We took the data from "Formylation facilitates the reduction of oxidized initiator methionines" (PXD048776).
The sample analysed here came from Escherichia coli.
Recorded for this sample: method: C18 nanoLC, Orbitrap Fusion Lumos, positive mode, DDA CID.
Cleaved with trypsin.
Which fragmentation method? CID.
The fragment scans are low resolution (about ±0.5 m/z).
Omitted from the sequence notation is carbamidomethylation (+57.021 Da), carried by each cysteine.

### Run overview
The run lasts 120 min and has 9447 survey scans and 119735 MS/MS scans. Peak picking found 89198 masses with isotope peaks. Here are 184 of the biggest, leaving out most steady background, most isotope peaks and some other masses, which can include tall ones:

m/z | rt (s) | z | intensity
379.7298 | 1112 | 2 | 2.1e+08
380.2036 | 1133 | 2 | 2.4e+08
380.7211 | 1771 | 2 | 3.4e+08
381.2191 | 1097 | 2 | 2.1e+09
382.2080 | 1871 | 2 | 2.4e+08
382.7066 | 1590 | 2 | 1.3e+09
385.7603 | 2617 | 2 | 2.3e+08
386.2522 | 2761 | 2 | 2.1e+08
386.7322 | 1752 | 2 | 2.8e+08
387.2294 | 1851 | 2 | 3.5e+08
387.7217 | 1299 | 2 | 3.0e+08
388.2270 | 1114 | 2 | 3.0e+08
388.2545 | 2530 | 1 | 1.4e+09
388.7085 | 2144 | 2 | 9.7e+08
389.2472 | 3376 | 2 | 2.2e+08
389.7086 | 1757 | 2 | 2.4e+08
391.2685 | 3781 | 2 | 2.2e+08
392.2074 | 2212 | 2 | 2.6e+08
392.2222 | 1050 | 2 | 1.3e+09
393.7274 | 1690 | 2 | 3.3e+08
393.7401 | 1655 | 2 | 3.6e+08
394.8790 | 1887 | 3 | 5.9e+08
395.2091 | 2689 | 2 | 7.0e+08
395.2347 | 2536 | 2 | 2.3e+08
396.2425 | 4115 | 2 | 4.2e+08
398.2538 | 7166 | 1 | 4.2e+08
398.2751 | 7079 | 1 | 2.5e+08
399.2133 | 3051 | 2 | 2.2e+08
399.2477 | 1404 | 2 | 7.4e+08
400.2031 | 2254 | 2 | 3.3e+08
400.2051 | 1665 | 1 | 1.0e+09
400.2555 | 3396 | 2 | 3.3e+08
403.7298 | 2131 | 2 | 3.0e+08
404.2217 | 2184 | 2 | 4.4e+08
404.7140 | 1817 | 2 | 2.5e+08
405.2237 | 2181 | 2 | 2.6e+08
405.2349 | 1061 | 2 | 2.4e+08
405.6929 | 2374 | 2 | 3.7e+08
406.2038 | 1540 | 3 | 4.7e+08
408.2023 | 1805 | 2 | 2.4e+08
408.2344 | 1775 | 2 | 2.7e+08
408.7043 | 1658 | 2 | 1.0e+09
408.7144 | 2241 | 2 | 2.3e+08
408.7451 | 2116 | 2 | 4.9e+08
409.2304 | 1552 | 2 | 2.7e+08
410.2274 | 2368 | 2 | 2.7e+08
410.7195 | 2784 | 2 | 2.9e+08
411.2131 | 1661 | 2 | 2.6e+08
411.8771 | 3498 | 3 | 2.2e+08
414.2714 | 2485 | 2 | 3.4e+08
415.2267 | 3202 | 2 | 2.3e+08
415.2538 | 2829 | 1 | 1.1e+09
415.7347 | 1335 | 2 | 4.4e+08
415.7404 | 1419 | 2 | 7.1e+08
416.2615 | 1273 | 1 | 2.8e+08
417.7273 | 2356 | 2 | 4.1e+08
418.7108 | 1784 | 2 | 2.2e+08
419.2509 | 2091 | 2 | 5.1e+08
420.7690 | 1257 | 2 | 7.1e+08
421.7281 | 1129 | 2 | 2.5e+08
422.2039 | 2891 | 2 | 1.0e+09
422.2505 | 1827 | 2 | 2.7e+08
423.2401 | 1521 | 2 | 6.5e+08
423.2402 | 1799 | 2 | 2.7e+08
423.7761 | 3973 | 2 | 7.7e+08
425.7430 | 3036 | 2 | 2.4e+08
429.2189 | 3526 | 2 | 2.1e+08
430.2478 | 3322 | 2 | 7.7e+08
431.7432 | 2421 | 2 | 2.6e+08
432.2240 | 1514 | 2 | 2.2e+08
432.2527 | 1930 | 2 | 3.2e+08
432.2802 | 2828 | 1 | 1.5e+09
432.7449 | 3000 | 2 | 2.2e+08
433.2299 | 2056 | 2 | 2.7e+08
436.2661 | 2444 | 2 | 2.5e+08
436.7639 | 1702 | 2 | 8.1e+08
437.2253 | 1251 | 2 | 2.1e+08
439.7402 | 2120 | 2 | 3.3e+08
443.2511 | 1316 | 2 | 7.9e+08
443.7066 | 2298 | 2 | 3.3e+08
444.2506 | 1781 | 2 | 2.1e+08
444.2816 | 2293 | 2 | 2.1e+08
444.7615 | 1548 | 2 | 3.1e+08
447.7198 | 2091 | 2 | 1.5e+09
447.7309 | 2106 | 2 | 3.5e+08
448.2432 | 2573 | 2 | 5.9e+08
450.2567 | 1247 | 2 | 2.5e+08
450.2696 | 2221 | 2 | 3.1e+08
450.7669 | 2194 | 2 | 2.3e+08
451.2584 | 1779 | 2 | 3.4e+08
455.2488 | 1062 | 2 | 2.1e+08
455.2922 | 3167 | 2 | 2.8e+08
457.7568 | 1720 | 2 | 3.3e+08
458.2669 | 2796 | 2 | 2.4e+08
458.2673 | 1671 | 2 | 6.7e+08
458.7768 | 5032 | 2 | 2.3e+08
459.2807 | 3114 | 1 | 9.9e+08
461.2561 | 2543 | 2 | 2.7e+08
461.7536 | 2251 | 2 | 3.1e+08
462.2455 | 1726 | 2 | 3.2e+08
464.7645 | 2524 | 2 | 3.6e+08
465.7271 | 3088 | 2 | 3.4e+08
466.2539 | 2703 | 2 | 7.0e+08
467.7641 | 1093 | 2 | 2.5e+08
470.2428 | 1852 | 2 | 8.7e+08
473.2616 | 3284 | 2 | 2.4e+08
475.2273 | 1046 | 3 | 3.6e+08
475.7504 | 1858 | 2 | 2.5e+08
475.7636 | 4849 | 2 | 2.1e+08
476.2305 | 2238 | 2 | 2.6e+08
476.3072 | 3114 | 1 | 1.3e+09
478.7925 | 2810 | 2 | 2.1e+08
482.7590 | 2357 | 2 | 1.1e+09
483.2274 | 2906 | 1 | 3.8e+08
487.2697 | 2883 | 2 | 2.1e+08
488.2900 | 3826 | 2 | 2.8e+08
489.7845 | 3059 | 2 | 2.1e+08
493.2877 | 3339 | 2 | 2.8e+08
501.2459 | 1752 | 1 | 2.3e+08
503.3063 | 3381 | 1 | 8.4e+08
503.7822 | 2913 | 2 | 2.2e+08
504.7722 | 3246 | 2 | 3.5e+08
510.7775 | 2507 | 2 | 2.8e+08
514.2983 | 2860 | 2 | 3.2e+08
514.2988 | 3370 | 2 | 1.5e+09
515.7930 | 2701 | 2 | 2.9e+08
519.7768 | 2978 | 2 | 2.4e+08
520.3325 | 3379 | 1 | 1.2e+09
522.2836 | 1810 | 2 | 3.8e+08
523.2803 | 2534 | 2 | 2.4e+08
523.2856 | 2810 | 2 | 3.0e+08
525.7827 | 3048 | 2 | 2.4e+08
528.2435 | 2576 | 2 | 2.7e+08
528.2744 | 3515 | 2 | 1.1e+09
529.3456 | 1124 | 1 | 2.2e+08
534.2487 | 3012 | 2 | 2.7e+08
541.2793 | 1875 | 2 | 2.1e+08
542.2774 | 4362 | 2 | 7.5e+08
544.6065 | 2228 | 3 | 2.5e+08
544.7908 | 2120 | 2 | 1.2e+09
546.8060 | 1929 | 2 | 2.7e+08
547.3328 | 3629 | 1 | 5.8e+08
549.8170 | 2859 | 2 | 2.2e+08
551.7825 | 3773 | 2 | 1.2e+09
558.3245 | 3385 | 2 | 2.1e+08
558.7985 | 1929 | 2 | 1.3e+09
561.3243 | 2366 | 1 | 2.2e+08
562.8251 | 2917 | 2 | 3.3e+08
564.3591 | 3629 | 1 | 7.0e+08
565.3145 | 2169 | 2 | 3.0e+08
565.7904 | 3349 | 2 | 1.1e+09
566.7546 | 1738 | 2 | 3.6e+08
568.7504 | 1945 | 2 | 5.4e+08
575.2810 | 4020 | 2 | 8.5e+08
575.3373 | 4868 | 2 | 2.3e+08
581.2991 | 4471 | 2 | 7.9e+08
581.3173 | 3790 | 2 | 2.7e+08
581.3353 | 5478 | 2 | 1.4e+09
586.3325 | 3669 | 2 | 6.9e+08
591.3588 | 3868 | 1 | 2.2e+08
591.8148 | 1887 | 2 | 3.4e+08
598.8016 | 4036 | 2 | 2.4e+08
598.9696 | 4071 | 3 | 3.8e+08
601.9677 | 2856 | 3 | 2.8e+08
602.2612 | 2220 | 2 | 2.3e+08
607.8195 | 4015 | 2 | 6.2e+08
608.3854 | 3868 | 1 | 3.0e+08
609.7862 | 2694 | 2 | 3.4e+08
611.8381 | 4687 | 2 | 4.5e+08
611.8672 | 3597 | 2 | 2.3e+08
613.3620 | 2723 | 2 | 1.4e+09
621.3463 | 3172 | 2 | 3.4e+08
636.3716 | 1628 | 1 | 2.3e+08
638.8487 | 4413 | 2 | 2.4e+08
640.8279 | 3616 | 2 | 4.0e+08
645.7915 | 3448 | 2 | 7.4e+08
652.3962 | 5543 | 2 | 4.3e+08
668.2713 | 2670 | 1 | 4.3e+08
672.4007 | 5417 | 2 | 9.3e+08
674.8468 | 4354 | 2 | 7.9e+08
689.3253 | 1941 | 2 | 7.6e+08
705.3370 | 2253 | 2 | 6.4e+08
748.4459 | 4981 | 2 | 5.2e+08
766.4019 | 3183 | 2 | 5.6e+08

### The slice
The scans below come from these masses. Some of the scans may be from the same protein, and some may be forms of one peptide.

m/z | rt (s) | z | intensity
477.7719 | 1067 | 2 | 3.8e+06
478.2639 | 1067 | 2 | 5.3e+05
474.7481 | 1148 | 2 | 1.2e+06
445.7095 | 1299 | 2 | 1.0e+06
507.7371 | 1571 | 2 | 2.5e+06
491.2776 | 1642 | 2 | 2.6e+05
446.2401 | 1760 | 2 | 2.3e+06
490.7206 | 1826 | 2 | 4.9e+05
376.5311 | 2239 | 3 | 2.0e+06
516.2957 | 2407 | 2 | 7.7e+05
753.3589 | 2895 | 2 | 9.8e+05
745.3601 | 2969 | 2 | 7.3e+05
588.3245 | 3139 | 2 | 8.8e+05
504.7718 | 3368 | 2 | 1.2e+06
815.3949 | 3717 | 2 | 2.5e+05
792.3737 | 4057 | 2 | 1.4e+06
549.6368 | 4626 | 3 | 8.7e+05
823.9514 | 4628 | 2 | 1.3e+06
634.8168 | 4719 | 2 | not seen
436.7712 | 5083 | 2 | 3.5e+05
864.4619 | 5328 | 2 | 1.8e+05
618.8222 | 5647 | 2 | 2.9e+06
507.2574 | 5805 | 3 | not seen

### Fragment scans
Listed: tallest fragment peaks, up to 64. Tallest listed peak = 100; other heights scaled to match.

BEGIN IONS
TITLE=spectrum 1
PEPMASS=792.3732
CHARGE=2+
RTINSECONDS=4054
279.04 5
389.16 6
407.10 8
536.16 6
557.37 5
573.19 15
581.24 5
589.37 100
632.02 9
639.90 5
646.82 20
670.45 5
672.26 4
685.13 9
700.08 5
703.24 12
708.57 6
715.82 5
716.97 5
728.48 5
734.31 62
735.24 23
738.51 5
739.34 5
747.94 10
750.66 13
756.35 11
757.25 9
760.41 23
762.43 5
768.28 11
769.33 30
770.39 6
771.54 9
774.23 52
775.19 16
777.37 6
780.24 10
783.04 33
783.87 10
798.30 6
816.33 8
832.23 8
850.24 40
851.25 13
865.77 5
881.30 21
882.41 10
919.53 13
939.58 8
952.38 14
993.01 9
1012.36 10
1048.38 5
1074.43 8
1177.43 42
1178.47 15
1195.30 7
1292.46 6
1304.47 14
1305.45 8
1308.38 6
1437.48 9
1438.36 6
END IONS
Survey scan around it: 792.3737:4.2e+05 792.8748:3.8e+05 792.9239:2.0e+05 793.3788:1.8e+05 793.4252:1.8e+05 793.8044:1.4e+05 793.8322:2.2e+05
Marked peaks:
536.16 → y4
734.31 → y6
881.30 → y7
952.38 → y8
1177.43 → y10
589.37 → y10++
1292.46 → y11
646.82 → y11++
407.10 → b4
703.24 → b7
850.24 → b8
1048.38 → b10
1195.30 → b11
1308.38 → b12
1437.48 → b13
685.13 → b7-H2O
832.23 → b8-H2O
783.04 → precursor-H2O++
735.24 → y6 isotope
851.25 → b8 isotope
882.41 → y7 isotope
1178.47 → y10 isotope
1438.36 → b13 isotope
Candidates:
1. SGFDPQAM[+15.9949]PTFLEK (confident, 99%)

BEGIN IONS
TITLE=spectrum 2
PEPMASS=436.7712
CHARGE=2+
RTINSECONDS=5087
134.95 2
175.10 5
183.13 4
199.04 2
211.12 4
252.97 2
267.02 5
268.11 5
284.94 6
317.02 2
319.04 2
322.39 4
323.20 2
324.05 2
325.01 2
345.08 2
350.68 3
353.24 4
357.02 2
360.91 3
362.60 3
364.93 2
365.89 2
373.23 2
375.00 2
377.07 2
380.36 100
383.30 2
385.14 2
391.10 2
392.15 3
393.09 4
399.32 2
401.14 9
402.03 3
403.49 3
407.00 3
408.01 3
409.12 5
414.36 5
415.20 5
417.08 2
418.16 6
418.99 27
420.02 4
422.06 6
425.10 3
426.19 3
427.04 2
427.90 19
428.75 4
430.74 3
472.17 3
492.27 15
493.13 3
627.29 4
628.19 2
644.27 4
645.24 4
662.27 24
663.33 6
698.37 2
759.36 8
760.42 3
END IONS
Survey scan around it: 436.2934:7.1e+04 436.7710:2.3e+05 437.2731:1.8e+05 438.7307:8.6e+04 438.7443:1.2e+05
Marked peaks:
175.10 → y1
492.27 → y4
662.27 → y6
759.36 → y7
380.36 → y7++
211.12 → b2
268.11 → b3
698.37 → b7
183.13 → a2
353.24 → a4
427.90 → precursor-H2O++
493.13 → y4 isotope
663.33 → y6 isotope
760.42 → y7 isotope
Candidates:
1. LPGLGLFR (confident, 99%)

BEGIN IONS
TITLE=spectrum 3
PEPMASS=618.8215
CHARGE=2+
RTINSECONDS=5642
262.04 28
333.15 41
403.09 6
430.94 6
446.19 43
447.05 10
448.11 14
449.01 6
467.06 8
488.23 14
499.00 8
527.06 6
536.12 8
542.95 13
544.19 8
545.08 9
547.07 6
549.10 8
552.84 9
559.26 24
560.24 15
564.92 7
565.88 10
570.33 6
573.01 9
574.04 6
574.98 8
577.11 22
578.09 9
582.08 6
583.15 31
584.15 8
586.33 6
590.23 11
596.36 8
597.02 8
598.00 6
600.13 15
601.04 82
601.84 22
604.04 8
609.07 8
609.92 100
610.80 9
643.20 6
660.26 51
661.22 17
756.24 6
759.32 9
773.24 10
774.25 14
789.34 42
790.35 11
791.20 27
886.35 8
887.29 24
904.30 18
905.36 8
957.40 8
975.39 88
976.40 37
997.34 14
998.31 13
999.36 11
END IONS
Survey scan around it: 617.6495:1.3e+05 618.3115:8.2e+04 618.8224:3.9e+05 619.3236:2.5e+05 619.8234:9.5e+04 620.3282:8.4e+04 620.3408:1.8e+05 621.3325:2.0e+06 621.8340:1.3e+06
Marked peaks:
333.15 → y3
446.19 → y4
559.26 → y5
660.26 → y6
789.34 → y7
975.39 → y8
488.23 → y8++
448.11 → b3
577.11 → b4
791.20 → b6
904.30 → b7
643.20 → y6-NH3
430.94 → b3-NH3
773.24 → b6-H2O
774.25 → b6-NH3
886.35 → b7-H2O
887.29 → b7-NH3
549.10 → a4
262.04 → b2 or y2
957.40 → b8-H2O or y8-H2O
609.92 → precursor-H2O++
447.05 → y4 isotope
578.09 → b4 isotope
661.22 → y6 isotope
790.35 → y7 isotope
905.36 → b7 isotope
976.40 → y8 isotope
Candidates:
1. FNWETLIASR (confident, 99%)

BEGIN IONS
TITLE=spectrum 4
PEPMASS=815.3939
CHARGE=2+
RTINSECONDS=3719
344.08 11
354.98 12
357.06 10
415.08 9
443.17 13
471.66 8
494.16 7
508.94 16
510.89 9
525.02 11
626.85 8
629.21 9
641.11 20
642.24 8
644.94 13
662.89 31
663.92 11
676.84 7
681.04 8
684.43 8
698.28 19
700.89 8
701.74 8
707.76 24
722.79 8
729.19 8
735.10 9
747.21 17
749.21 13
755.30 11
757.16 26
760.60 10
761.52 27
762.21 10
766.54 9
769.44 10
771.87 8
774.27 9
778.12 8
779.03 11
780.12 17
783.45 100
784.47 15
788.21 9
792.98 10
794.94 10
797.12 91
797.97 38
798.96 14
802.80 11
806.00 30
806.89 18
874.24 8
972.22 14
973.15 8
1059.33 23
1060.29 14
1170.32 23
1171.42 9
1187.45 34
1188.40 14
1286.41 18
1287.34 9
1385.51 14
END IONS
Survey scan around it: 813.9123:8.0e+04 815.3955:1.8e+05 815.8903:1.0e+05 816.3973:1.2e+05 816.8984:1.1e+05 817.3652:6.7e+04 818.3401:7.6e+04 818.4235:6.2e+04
Marked peaks:
494.16 → y4
1059.33 → y9
1187.45 → y10
1286.41 → y11
1385.51 → y12
344.08 → b3
874.24 → b8
1170.32 → y10-NH3
684.43 → y12-H2O++
415.08 → a4
443.17 → b4 or y7++
641.11 → y5 or b6-NH3
972.22 → y8 or b9-NH3
806.00 → precursor-H2O++
1060.29 → y9 isotope
1171.42 → y10-NH3 isotope
1188.40 → y10 isotope
1287.34 → y11 isotope
Candidates:
1. PM[+15.9949]VVQSSEDFYLAK (fairly confident, 95%)

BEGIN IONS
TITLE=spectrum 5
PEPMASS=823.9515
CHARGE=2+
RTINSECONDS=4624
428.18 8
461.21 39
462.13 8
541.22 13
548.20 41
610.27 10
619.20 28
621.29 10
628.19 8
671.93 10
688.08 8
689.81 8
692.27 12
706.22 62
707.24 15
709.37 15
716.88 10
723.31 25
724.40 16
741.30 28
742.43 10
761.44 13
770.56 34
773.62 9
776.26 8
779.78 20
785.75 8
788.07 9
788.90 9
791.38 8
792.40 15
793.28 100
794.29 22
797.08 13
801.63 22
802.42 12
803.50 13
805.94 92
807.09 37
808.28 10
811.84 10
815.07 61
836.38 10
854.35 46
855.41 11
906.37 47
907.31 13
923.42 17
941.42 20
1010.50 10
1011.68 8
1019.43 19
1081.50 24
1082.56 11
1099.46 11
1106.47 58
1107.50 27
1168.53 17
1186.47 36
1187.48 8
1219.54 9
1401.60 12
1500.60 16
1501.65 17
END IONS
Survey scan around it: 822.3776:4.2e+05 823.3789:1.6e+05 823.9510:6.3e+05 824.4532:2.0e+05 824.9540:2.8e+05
Marked peaks:
461.21 → y4
548.20 → y5
619.20 → y6
706.22 → y7
793.28 → y8
906.37 → y9
1019.43 → y10
1106.47 → y11
1219.54 → y12
428.18 → b4
541.22 → b5
628.19 → b6
741.30 → b7
854.35 → b8
941.42 → b9
1099.46 → b11
1186.47 → b12
1401.60 → b14
1500.60 → b15
776.26 → y8-NH3
723.31 → b7-H2O
836.38 → b8-H2O
923.42 → b9-H2O
1010.50 → b10-H2O
1081.50 → b11-H2O
1168.53 → b12-H2O
610.27 → b6-H2O or y12++
815.07 → precursor-H2O++
462.13 → y4 isotope
707.24 → y7 isotope
742.43 → b7 isotope
794.29 → y8 isotope
855.41 → b8 isotope
907.31 → y9 isotope
1011.68 → b10-H2O isotope
1082.56 → b11-H2O isotope
1107.50 → y11 isotope
1187.48 → b12 isotope
1501.65 → b15 isotope
Candidates:
1. LDQAISLLSSASSQVK (confident, 99%)

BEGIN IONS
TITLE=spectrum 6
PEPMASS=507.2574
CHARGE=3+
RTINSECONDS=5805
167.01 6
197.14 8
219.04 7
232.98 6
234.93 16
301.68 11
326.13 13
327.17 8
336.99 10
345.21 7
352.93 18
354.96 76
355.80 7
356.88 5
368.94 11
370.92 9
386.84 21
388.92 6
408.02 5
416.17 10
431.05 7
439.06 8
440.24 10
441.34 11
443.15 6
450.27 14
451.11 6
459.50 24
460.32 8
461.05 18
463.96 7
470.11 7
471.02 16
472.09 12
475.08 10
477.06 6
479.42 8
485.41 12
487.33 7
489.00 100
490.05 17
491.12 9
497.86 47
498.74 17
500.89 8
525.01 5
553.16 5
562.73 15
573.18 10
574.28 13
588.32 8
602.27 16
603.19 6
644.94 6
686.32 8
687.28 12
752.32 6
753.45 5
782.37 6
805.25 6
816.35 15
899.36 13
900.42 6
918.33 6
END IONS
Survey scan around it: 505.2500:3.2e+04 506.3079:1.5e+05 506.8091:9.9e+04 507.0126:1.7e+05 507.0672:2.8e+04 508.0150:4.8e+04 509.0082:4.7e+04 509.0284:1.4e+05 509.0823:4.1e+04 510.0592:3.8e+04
Marked peaks:
345.21 → y3
416.17 → y4
602.27 → y5
301.68 → y5++
805.25 → b7
918.33 → b8
588.32 → b10++
644.94 → b11++
603.19 → y5 isotope
Candidates:
1. SETVDCLIWAIGR (fairly confident, 90%)

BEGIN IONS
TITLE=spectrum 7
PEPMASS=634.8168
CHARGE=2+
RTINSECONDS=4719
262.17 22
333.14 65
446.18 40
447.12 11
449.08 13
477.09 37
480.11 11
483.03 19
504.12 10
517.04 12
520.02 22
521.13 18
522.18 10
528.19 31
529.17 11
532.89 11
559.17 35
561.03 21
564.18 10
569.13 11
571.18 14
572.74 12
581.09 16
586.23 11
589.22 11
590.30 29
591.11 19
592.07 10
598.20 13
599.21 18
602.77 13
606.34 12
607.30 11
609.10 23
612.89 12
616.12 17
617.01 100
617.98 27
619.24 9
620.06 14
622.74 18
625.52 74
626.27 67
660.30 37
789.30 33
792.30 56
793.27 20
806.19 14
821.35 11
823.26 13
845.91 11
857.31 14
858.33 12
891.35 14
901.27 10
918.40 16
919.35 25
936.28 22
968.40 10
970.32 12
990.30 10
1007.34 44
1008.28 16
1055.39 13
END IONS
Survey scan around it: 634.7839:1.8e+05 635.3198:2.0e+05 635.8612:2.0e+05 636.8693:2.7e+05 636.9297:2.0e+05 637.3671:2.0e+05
Relative to scan 3, this peptide measures about 31.99 Da heavier. Shared peaks include that scan's y3, y4, y5, y6 and y7. Shifted by that mass, divided by the ion's charge: that scan's b3 to 480.11, b4 to 609.10, b6 to 823.26, b7 to 936.28, y8++ to 504.12.
Marked peaks:
333.14 → y3
446.18 → y4
559.17 → y5
660.30 → y6
789.30 → y7
504.12 → y8++
480.11 → b3
609.10 → b4
823.26 → b6
936.28 → b7
806.19 → b6-NH3
918.40 → b7-H2O
919.35 → b7-NH3
990.30 → b8-NH3
581.09 → a4
262.17 → y2 or b2
1007.34 → y8 or b8
625.52 → precursor-H2O++
447.12 → y4 isotope
Candidates:
1. FNW[+31.9898]ETLIASR (fairly confident, 90%)

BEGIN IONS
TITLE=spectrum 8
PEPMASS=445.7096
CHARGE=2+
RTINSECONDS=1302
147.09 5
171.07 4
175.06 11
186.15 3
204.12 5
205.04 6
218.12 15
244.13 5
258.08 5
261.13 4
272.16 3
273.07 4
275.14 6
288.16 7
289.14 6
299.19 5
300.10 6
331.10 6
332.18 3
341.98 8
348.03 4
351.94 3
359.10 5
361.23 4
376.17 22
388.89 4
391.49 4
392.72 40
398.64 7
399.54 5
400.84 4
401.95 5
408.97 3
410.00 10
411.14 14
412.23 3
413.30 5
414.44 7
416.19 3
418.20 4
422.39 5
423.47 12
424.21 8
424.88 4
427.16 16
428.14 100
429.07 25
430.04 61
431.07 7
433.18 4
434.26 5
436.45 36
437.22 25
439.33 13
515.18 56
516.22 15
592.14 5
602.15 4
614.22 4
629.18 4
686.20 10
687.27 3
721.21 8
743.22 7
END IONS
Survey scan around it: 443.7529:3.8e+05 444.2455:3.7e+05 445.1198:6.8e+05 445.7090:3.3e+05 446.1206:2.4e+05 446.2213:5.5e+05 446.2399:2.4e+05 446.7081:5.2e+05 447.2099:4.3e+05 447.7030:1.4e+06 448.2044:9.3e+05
Marked peaks:
175.06 → y1
418.20 → y3
515.18 → y4
629.18 → y5
686.20 → y6
743.22 → y7
205.04 → b2
376.17 → b4
602.15 → b6
244.13 → b3-H2O
359.10 → b4-NH3
436.45 → precursor-H2O++
516.22 → y4 isotope
687.27 → y6 isotope
Candidates:
1. FGGNPENR (confident, 99%)

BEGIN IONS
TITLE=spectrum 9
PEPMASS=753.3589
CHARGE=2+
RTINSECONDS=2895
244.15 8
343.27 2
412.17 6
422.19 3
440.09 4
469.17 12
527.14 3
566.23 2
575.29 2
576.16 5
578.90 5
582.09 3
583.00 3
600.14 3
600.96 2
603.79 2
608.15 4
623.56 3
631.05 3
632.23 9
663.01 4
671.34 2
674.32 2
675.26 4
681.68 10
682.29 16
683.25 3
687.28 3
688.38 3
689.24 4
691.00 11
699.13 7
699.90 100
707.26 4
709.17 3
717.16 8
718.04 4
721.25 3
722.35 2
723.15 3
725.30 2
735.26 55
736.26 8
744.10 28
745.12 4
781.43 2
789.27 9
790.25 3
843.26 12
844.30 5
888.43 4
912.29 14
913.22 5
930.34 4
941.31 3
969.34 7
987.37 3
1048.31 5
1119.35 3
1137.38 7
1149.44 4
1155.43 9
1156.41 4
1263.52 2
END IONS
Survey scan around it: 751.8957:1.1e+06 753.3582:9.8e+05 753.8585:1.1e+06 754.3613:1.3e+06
Marked peaks:
576.16 → y5
675.26 → y6
789.27 → y7
888.43 → y8
1048.31 → y9
1149.44 → y10
575.29 → y10++
603.79 → y11++
1263.52 → y12
632.23 → y12++
717.16 → b7
930.34 → b9
987.37 → b10
440.09 → b5-H2O
600.14 → b6-H2O
699.13 → b7-H2O
912.29 → b9-H2O
969.34 → b10-H2O
1119.35 → a11
744.10 → precursor-H2O++
718.04 → b7 isotope
790.25 → y7 isotope
Candidates:
1. ELGGTCVNVGCVP[+15.9949]K (tentative, 60%)

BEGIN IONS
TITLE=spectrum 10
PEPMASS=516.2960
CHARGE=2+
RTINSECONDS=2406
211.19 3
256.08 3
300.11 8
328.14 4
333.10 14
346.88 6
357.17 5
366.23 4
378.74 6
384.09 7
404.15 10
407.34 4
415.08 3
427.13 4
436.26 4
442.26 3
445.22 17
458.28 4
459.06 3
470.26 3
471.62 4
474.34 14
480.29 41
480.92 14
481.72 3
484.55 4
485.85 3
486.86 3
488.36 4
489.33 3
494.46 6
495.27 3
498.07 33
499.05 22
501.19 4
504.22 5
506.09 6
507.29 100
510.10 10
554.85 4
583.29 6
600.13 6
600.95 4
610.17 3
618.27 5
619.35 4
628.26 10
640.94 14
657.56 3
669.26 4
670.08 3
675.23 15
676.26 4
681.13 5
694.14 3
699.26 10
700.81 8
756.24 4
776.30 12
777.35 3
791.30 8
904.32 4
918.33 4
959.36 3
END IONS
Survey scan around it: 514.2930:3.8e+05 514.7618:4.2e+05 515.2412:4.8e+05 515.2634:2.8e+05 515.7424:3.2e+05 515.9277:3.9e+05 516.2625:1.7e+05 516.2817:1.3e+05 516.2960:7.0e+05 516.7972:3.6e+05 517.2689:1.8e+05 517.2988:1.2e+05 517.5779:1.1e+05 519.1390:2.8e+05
Marked peaks:
333.10 → y3
404.15 → y4
618.27 → y6
675.23 → y7
776.30 → y8
445.22 → y9++
480.92 → y10++
256.08 → b3
357.17 → b4
628.26 → b7
699.26 → b8
756.24 → b9
610.17 → b7-H2O
507.29 → precursor-H2O++
676.26 → y7 isotope
777.35 → y8 isotope
Candidates:
1. AALTGTLAGTR (confident, 99%)

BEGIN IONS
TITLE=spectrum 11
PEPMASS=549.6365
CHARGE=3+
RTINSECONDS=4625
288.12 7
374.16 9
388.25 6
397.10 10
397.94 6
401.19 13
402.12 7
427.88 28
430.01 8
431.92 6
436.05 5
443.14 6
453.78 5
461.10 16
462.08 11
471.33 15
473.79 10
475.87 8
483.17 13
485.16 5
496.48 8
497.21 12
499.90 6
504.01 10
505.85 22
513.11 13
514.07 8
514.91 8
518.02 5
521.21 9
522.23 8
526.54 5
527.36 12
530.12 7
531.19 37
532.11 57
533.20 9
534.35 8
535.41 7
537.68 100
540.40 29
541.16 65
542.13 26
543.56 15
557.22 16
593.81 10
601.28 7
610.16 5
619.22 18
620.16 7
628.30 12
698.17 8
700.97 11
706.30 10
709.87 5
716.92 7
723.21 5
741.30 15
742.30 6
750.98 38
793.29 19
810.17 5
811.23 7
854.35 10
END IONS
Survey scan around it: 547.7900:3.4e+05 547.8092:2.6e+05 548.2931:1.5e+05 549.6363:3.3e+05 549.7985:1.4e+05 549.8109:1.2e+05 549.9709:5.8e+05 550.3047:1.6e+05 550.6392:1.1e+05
Same neutral mass as scan 5, in a different charge state and at about the same time. The peaks in common include scan 5's b5, b7, b8, y4, y6, y7 and y8.
Marked peaks:
374.16 → y3
461.10 → y4
619.22 → y6
706.30 → y7
793.29 → y8
397.10 → y8++
453.78 → y9++
709.87 → y14++
541.16 → b5
741.30 → b7
854.35 → b8
427.88 → b8++
471.33 → b9++
514.91 → b10++
593.81 → b12++
750.98 → b15++
443.14 → y4-H2O
531.19 → y5-NH3
505.85 → b10-H2O++
628.30 → b6 or b13-H2O++
543.56 → precursor-H2O+++
542.13 → b5 isotope
620.16 → y6 isotope
742.30 → b7 isotope
Candidates:
1. LDQAISLLSSASSQVK (confident, 99%)

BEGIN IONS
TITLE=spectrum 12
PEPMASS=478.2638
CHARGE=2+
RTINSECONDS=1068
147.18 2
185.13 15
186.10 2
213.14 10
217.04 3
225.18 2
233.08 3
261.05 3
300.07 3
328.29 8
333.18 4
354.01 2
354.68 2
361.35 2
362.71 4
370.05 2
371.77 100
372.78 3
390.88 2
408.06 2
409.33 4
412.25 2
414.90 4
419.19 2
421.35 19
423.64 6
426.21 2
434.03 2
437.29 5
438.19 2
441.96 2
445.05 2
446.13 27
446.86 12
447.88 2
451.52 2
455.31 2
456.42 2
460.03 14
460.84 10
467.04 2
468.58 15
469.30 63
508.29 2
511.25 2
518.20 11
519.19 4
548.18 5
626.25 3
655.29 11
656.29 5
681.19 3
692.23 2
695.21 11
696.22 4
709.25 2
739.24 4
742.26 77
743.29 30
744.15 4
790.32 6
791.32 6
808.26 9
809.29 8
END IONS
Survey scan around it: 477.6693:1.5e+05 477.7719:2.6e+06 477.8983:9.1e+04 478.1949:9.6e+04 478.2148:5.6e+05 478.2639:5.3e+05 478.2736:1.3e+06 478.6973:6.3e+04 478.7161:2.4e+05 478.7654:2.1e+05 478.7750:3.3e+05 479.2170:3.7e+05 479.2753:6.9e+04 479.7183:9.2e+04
Marked peaks:
147.18 → y1
333.18 → y3
743.29 → y7
213.14 → b2
300.07 → b3
437.29 → b4
508.29 → b5
419.19 → b4-H2O
791.32 → b8-H2O
185.13 → a2
469.30 → precursor-H2O++
438.19 → b4 isotope
744.15 → y7 isotope
Candidates:
1. LVSHAN[+0.9840]SVK (leaning, 80%)
2. LVSHANSVK with an M+1 precursor (doubtful, 10%)

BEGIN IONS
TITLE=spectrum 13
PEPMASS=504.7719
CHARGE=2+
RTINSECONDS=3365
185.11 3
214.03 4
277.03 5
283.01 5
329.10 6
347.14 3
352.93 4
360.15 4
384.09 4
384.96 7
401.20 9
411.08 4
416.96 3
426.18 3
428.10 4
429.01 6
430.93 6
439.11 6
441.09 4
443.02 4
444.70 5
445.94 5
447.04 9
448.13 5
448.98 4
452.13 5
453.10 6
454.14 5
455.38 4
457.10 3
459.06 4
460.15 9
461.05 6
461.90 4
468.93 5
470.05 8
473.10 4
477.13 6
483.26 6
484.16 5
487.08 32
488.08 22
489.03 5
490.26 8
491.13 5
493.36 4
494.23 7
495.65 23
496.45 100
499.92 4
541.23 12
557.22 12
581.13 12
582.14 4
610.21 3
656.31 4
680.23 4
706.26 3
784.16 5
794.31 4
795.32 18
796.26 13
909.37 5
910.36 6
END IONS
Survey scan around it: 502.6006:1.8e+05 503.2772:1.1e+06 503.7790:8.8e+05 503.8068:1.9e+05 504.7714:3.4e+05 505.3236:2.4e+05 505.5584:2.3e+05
Marked peaks:
347.14 → y3
494.23 → y4
581.13 → y5
680.23 → y6
795.32 → y7
909.37 → y8
214.03 → b2
428.10 → b4
411.08 → b4-NH3
495.65 → precursor-H2O++
582.14 → y5 isotope
Candidates:
1. VNDVSFSLK (confident, 99%)

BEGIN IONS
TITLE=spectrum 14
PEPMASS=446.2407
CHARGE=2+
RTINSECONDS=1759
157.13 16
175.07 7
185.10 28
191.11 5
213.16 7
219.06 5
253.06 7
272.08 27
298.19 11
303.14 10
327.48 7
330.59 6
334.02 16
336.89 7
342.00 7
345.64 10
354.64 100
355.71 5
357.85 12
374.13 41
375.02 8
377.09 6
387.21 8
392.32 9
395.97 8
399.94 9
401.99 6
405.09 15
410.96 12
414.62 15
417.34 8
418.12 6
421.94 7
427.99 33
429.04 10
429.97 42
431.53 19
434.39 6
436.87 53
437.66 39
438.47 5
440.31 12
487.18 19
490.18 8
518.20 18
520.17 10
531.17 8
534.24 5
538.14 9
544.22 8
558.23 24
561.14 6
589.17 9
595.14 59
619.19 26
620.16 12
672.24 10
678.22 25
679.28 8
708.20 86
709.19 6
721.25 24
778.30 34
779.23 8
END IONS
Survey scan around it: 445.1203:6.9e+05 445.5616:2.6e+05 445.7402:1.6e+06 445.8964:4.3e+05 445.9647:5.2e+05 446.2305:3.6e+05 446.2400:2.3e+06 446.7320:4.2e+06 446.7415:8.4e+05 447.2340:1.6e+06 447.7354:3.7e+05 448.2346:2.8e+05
Marked peaks:
175.07 → y1
303.14 → y2
374.13 → y3
487.18 → y4
558.23 → y5
721.25 → y6
778.30 → y7
334.02 → b3
405.09 → b4
518.20 → b5
589.17 → b6
387.21 → b4-H2O
377.09 → a4
490.18 → a5
436.87 → precursor-H2O++
375.02 → y3 isotope
779.23 → y7 isotope
Candidates:
1. IGM[+31.9898]ALAQR (fairly confident, 90%)

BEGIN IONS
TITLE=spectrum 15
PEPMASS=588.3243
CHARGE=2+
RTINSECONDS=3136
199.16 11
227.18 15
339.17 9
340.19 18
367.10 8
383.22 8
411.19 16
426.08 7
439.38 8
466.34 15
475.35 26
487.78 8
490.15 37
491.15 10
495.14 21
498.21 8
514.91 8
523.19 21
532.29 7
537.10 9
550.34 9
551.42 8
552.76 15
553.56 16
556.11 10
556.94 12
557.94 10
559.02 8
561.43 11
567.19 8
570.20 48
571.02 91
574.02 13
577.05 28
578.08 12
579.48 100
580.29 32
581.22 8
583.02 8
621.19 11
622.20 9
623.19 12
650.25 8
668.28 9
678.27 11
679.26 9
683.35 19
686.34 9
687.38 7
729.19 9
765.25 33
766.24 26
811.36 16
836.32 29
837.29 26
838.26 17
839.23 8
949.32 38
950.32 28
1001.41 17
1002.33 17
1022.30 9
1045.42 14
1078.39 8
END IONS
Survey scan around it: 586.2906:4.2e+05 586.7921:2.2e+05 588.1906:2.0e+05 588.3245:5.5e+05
Marked peaks:
490.15 → y3
577.05 → y4
678.27 → y5
765.25 → y6
836.32 → y7
949.32 → y8
475.35 → y8++
227.18 → b2
340.19 → b3
411.19 → b4
498.21 → b5
686.34 → b7
1001.41 → b9
1045.42 → y9-NH3
668.28 → b7-H2O
199.16 → a2
579.48 → precursor-H2O++
491.15 → y3 isotope
578.08 → y4 isotope
950.32 → y8 isotope
Candidates:
1. LILASTSPW[+31.9898]R (fairly confident, 85%)

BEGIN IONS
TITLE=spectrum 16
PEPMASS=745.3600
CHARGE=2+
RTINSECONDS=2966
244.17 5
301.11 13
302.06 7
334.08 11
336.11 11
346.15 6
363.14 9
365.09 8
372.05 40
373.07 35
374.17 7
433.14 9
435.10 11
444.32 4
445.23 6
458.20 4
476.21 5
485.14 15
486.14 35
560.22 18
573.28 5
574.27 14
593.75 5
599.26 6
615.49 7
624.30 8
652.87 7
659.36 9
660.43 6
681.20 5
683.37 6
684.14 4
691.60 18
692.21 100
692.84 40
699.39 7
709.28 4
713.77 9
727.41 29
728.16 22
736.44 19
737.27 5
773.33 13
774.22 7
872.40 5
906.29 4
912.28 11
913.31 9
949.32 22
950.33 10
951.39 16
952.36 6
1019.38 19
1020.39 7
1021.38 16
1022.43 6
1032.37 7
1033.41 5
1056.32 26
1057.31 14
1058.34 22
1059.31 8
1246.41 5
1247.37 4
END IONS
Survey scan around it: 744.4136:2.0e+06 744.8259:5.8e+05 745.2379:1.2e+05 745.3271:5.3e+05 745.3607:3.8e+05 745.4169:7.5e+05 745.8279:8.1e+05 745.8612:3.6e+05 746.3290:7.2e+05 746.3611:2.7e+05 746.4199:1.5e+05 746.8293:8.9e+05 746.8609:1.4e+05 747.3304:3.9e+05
Marked peaks:
244.17 → y2
560.22 → y5
659.36 → y6
773.33 → y7
872.40 → y8
1032.37 → y9
624.30 → y12++
458.20 → b5
1246.41 → b12
485.14 → y4-H2O
699.39 → b7-H2O
912.28 → b9-H2O
736.44 → precursor-H2O++
774.22 → y7 isotope
1033.41 → y9 isotope
1247.37 → b12 isotope
Candidates:
1. ELGGTCVNVGCVPK (confident, 99%)

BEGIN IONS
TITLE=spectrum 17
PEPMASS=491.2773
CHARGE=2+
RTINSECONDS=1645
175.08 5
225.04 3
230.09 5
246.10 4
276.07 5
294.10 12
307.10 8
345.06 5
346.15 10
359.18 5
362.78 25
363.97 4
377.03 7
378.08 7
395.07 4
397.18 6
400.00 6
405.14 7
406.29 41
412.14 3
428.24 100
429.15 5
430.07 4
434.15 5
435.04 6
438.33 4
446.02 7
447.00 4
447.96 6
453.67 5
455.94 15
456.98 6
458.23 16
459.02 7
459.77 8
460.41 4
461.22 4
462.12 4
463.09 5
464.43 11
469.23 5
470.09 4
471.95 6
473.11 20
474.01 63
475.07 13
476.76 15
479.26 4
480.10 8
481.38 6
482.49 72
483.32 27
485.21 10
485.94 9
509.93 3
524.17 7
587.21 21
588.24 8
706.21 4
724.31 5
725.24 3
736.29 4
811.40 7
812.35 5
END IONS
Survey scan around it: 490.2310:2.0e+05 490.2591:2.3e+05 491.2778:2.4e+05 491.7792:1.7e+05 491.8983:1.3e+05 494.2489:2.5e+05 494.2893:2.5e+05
Marked peaks:
175.08 → y1
246.10 → y2
359.18 → y3
458.23 → y4
587.21 → y5
294.10 → y5++
724.31 → y6
362.78 → y6++
811.40 → y7
406.29 → y7++
395.07 → b4
524.17 → b5
736.29 → b7
230.09 → a3
482.49 → precursor-H2O++
588.24 → y5 isotope
Candidates:
1. GLSHEVIAR (confident, 99%)

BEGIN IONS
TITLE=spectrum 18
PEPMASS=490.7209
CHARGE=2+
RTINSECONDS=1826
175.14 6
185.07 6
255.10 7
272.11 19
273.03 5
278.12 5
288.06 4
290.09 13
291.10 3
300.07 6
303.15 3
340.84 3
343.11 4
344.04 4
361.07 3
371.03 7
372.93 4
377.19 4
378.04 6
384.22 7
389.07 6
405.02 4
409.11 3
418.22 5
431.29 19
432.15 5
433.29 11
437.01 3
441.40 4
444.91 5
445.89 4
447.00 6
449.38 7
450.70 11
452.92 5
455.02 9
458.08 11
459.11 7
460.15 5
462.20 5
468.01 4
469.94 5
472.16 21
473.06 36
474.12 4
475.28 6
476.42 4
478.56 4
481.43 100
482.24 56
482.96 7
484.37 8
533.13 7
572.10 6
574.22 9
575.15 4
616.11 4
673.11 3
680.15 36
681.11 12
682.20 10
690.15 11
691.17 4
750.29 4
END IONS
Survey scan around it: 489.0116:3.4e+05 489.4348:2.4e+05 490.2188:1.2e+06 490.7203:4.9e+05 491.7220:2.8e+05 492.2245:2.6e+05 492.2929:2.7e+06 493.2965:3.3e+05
Marked peaks:
175.14 → y1
290.09 → y2
405.02 → y3
533.13 → y4
680.15 → y5
300.07 → b2
447.00 → b3
690.15 → b5
673.11 → b5-NH3
272.11 → a2
481.43 → precursor-H2O++
681.11 → y5 isotope
691.17 → b5 isotope
Candidates:
1. WIM[+15.9949]QDDR with an M+1 precursor (fairly confident, 95%)

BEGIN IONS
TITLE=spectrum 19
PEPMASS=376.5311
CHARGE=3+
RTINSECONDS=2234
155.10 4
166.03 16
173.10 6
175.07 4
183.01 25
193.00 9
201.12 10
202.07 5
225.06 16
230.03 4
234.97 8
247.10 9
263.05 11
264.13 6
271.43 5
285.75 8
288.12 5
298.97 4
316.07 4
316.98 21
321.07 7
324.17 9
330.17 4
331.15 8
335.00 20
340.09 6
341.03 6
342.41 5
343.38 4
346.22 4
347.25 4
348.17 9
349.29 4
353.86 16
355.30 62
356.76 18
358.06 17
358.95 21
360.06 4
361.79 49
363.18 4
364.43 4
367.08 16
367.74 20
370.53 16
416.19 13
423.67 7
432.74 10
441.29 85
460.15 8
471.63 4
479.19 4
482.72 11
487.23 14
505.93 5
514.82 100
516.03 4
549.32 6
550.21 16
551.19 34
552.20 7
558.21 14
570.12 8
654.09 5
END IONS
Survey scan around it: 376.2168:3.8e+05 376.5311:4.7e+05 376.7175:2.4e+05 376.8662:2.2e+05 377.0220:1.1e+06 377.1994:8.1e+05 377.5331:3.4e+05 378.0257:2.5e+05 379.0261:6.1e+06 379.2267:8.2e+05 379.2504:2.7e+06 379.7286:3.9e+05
Marked peaks:
175.07 → y1
288.12 → y2
416.19 → y3
487.23 → y4
558.21 → y5
348.17 → y6++
441.29 → y7++
514.82 → y8++
247.10 → b2
570.12 → b4
285.75 → b4++
321.07 → b5++
356.76 → b6++
370.53 → precursor-H2O+++
Candidates:
1. VM[+15.9949]WHAAQIR (confident, 99%)

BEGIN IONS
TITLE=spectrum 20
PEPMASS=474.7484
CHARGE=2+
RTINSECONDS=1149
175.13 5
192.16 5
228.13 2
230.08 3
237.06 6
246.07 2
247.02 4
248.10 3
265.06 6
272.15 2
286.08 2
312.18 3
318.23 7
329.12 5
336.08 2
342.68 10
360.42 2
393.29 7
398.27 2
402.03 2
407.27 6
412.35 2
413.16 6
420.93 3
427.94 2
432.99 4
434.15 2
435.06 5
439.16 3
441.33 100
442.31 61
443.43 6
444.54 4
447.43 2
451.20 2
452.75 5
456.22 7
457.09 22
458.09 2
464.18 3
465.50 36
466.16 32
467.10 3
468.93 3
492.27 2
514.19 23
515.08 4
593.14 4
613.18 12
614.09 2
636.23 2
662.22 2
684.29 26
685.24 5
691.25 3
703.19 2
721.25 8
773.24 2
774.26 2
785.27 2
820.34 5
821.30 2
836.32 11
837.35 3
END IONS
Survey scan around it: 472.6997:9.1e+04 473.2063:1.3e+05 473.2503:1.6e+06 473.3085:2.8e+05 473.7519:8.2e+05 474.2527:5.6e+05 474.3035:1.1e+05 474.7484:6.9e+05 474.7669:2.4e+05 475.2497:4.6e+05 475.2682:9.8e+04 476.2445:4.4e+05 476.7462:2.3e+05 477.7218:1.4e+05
Marked peaks:
175.13 → y1
312.18 → y2
413.16 → y3
514.19 → y4
613.18 → y5
684.29 → y6
342.68 → y6++
785.27 → y7
265.06 → b2
336.08 → b3
435.06 → b4
774.26 → b7
247.02 → b2-H2O
237.06 → a2
465.50 → precursor-H2O++
515.08 → y4 isotope
614.09 → y5 isotope
685.24 → y6 isotope
Candidates:
1. YTAVTTHR (confident, 99%)

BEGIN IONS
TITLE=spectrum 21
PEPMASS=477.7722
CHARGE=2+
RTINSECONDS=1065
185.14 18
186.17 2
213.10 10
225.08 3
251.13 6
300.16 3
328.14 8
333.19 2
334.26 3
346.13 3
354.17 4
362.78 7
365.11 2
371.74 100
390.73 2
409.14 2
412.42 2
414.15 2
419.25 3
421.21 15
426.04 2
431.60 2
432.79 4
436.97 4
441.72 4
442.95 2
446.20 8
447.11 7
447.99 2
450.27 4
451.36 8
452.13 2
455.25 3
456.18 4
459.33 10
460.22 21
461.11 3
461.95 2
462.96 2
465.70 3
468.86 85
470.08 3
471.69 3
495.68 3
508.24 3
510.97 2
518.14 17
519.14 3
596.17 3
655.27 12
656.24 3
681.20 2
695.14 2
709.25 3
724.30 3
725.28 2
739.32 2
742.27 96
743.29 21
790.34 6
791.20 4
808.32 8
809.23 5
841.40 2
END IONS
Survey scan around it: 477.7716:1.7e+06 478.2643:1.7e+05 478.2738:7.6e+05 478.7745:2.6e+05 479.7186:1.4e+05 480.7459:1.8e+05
Marked peaks:
518.14 → y5
655.27 → y6
742.27 → y7
371.74 → y7++
841.40 → y8
421.21 → y8++
213.10 → b2
300.16 → b3
508.24 → b5
709.25 → b7
808.32 → b8
724.30 → y7-H2O
790.34 → b8-H2O
185.14 → a2
409.14 → a4
468.86 → precursor-H2O++
519.14 → y5 isotope
656.24 → y6 isotope
743.29 → y7 isotope
791.20 → b8-H2O isotope
809.23 → b8 isotope
Candidates:
1. LVSHANSVK (confident, 99%)

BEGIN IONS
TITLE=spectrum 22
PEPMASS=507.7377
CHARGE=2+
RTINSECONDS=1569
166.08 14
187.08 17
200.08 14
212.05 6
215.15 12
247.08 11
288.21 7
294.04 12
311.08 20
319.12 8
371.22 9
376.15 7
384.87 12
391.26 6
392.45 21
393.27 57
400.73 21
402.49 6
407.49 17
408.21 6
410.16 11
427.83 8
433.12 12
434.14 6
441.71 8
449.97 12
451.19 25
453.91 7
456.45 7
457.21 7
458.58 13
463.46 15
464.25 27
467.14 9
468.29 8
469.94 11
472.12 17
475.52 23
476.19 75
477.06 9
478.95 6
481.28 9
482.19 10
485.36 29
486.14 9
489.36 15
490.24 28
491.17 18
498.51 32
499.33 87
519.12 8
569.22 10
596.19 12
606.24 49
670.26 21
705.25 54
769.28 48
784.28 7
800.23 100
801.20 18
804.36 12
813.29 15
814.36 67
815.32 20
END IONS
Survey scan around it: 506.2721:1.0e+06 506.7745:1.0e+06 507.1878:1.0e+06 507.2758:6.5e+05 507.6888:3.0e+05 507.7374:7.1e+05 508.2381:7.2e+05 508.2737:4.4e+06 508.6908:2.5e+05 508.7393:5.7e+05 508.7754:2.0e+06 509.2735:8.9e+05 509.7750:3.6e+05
Marked peaks:
319.12 → y3
433.12 → y4
596.19 → y5
800.23 → y7
400.73 → y7++
457.21 → y8++
215.15 → b2
187.08 → a2
391.26 → a4
498.51 → precursor-H2O++
801.20 → y7 isotope
Candidates:
1. TLGM[+15.9949]YNSGR (fairly confident, 95%)

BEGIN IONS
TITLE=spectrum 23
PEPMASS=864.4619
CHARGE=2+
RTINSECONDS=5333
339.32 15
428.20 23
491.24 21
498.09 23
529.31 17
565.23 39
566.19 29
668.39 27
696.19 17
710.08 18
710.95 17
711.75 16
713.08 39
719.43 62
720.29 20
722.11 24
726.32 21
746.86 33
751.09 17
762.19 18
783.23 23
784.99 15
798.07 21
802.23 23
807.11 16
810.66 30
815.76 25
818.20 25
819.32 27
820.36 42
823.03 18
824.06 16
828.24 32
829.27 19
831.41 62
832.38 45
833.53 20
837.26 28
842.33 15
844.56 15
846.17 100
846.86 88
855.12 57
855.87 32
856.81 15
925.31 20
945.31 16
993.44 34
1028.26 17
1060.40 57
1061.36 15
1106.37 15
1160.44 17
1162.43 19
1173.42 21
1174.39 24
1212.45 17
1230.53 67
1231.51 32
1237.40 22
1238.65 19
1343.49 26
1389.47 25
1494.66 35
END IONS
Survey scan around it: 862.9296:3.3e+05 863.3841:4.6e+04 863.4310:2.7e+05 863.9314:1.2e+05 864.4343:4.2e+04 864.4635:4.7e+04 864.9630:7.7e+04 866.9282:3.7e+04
Marked peaks:
491.24 → y5
831.41 → y8
945.31 → y9
1060.40 → y10
1173.42 → y11
1230.53 → y12
1343.49 → y13
498.09 → b5
668.39 → b7
783.23 → b8
1494.66 → b15
993.44 → b10-H2O
855.12 → precursor-H2O++
1061.36 → y10 isotope
1231.51 → y12 isotope
Candidates:
1. ADVVLGLDNNLLDAASK (confident, 99%)

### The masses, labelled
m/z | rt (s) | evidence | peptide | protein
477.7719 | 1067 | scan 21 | LVSHANSVK | bepA
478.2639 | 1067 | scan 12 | LVSHAN[+0.9840]SVK (uncertain) | bepA
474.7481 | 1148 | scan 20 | YTAVTTHR | gor
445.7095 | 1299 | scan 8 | FGGNPENR | dnaG
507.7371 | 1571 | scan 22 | TLGM[+15.9949]YNSGR | bepA
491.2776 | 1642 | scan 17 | GLSHEVIAR | dnaG
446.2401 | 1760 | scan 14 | IGM[+31.9898]ALAQR | tkrA (or a close relative)
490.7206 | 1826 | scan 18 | WIM[+15.9949]QDDR with an M+1 precursor | nfo
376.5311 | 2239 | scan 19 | VM[+15.9949]WHAAQIR | gor
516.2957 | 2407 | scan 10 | AALTGTLAGTR | bepA
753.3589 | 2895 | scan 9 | ELGGTCVNVGCVP[+15.9949]K (uncertain) | gor, if the peptide is right
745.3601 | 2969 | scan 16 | ELGGTCVNVGCVPK | gor
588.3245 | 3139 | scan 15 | LILASTSPW[+31.9898]R | yceF
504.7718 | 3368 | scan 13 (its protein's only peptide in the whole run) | VNDVSFSLK | xylG (rests on one peptide)
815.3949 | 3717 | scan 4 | PM[+15.9949]VVQSSEDFYLAK | bepA
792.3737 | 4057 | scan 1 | SGFDPQAM[+15.9949]PTFLEK | bepA
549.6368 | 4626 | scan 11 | LDQAISLLSSASSQVK | bepA
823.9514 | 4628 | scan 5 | LDQAISLLSSASSQVK | bepA
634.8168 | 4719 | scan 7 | FNW[+31.9898]ETLIASR | gor
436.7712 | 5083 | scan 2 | LPGLGLFR | dnaG
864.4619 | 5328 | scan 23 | ADVVLGLDNNLLDAASK | thiB
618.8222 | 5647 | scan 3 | FNWETLIASR | gor
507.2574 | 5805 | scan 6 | SETVDCLIWAIGR | gor

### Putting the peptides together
- Scans 1, 4, 5, 10, 11, 12, 21 and 22: 6 peptides of Beta-barrel assembly-enhancing protease (bepA, Q8XAD2). These scans cover residues 83-91, 180-190, 215-228, 265-278, 281-289 and 443-458 of its 487 residues.
- Scans 2, 8 and 17: 3 peptides of DNA primase (dnaG, P0ABS6). These scans cover residues 147-155, 172-179 and 479-486 of its 581 residues.
- Scans 3, 6, 7, 16, 19 and 20: 5 peptides of Glutathione reductase (gor, P06715). These scans cover residues 37-50, 52-60, 79-88, 251-263 and 379-386 of its 450 residues. Scan 9 may belong here too.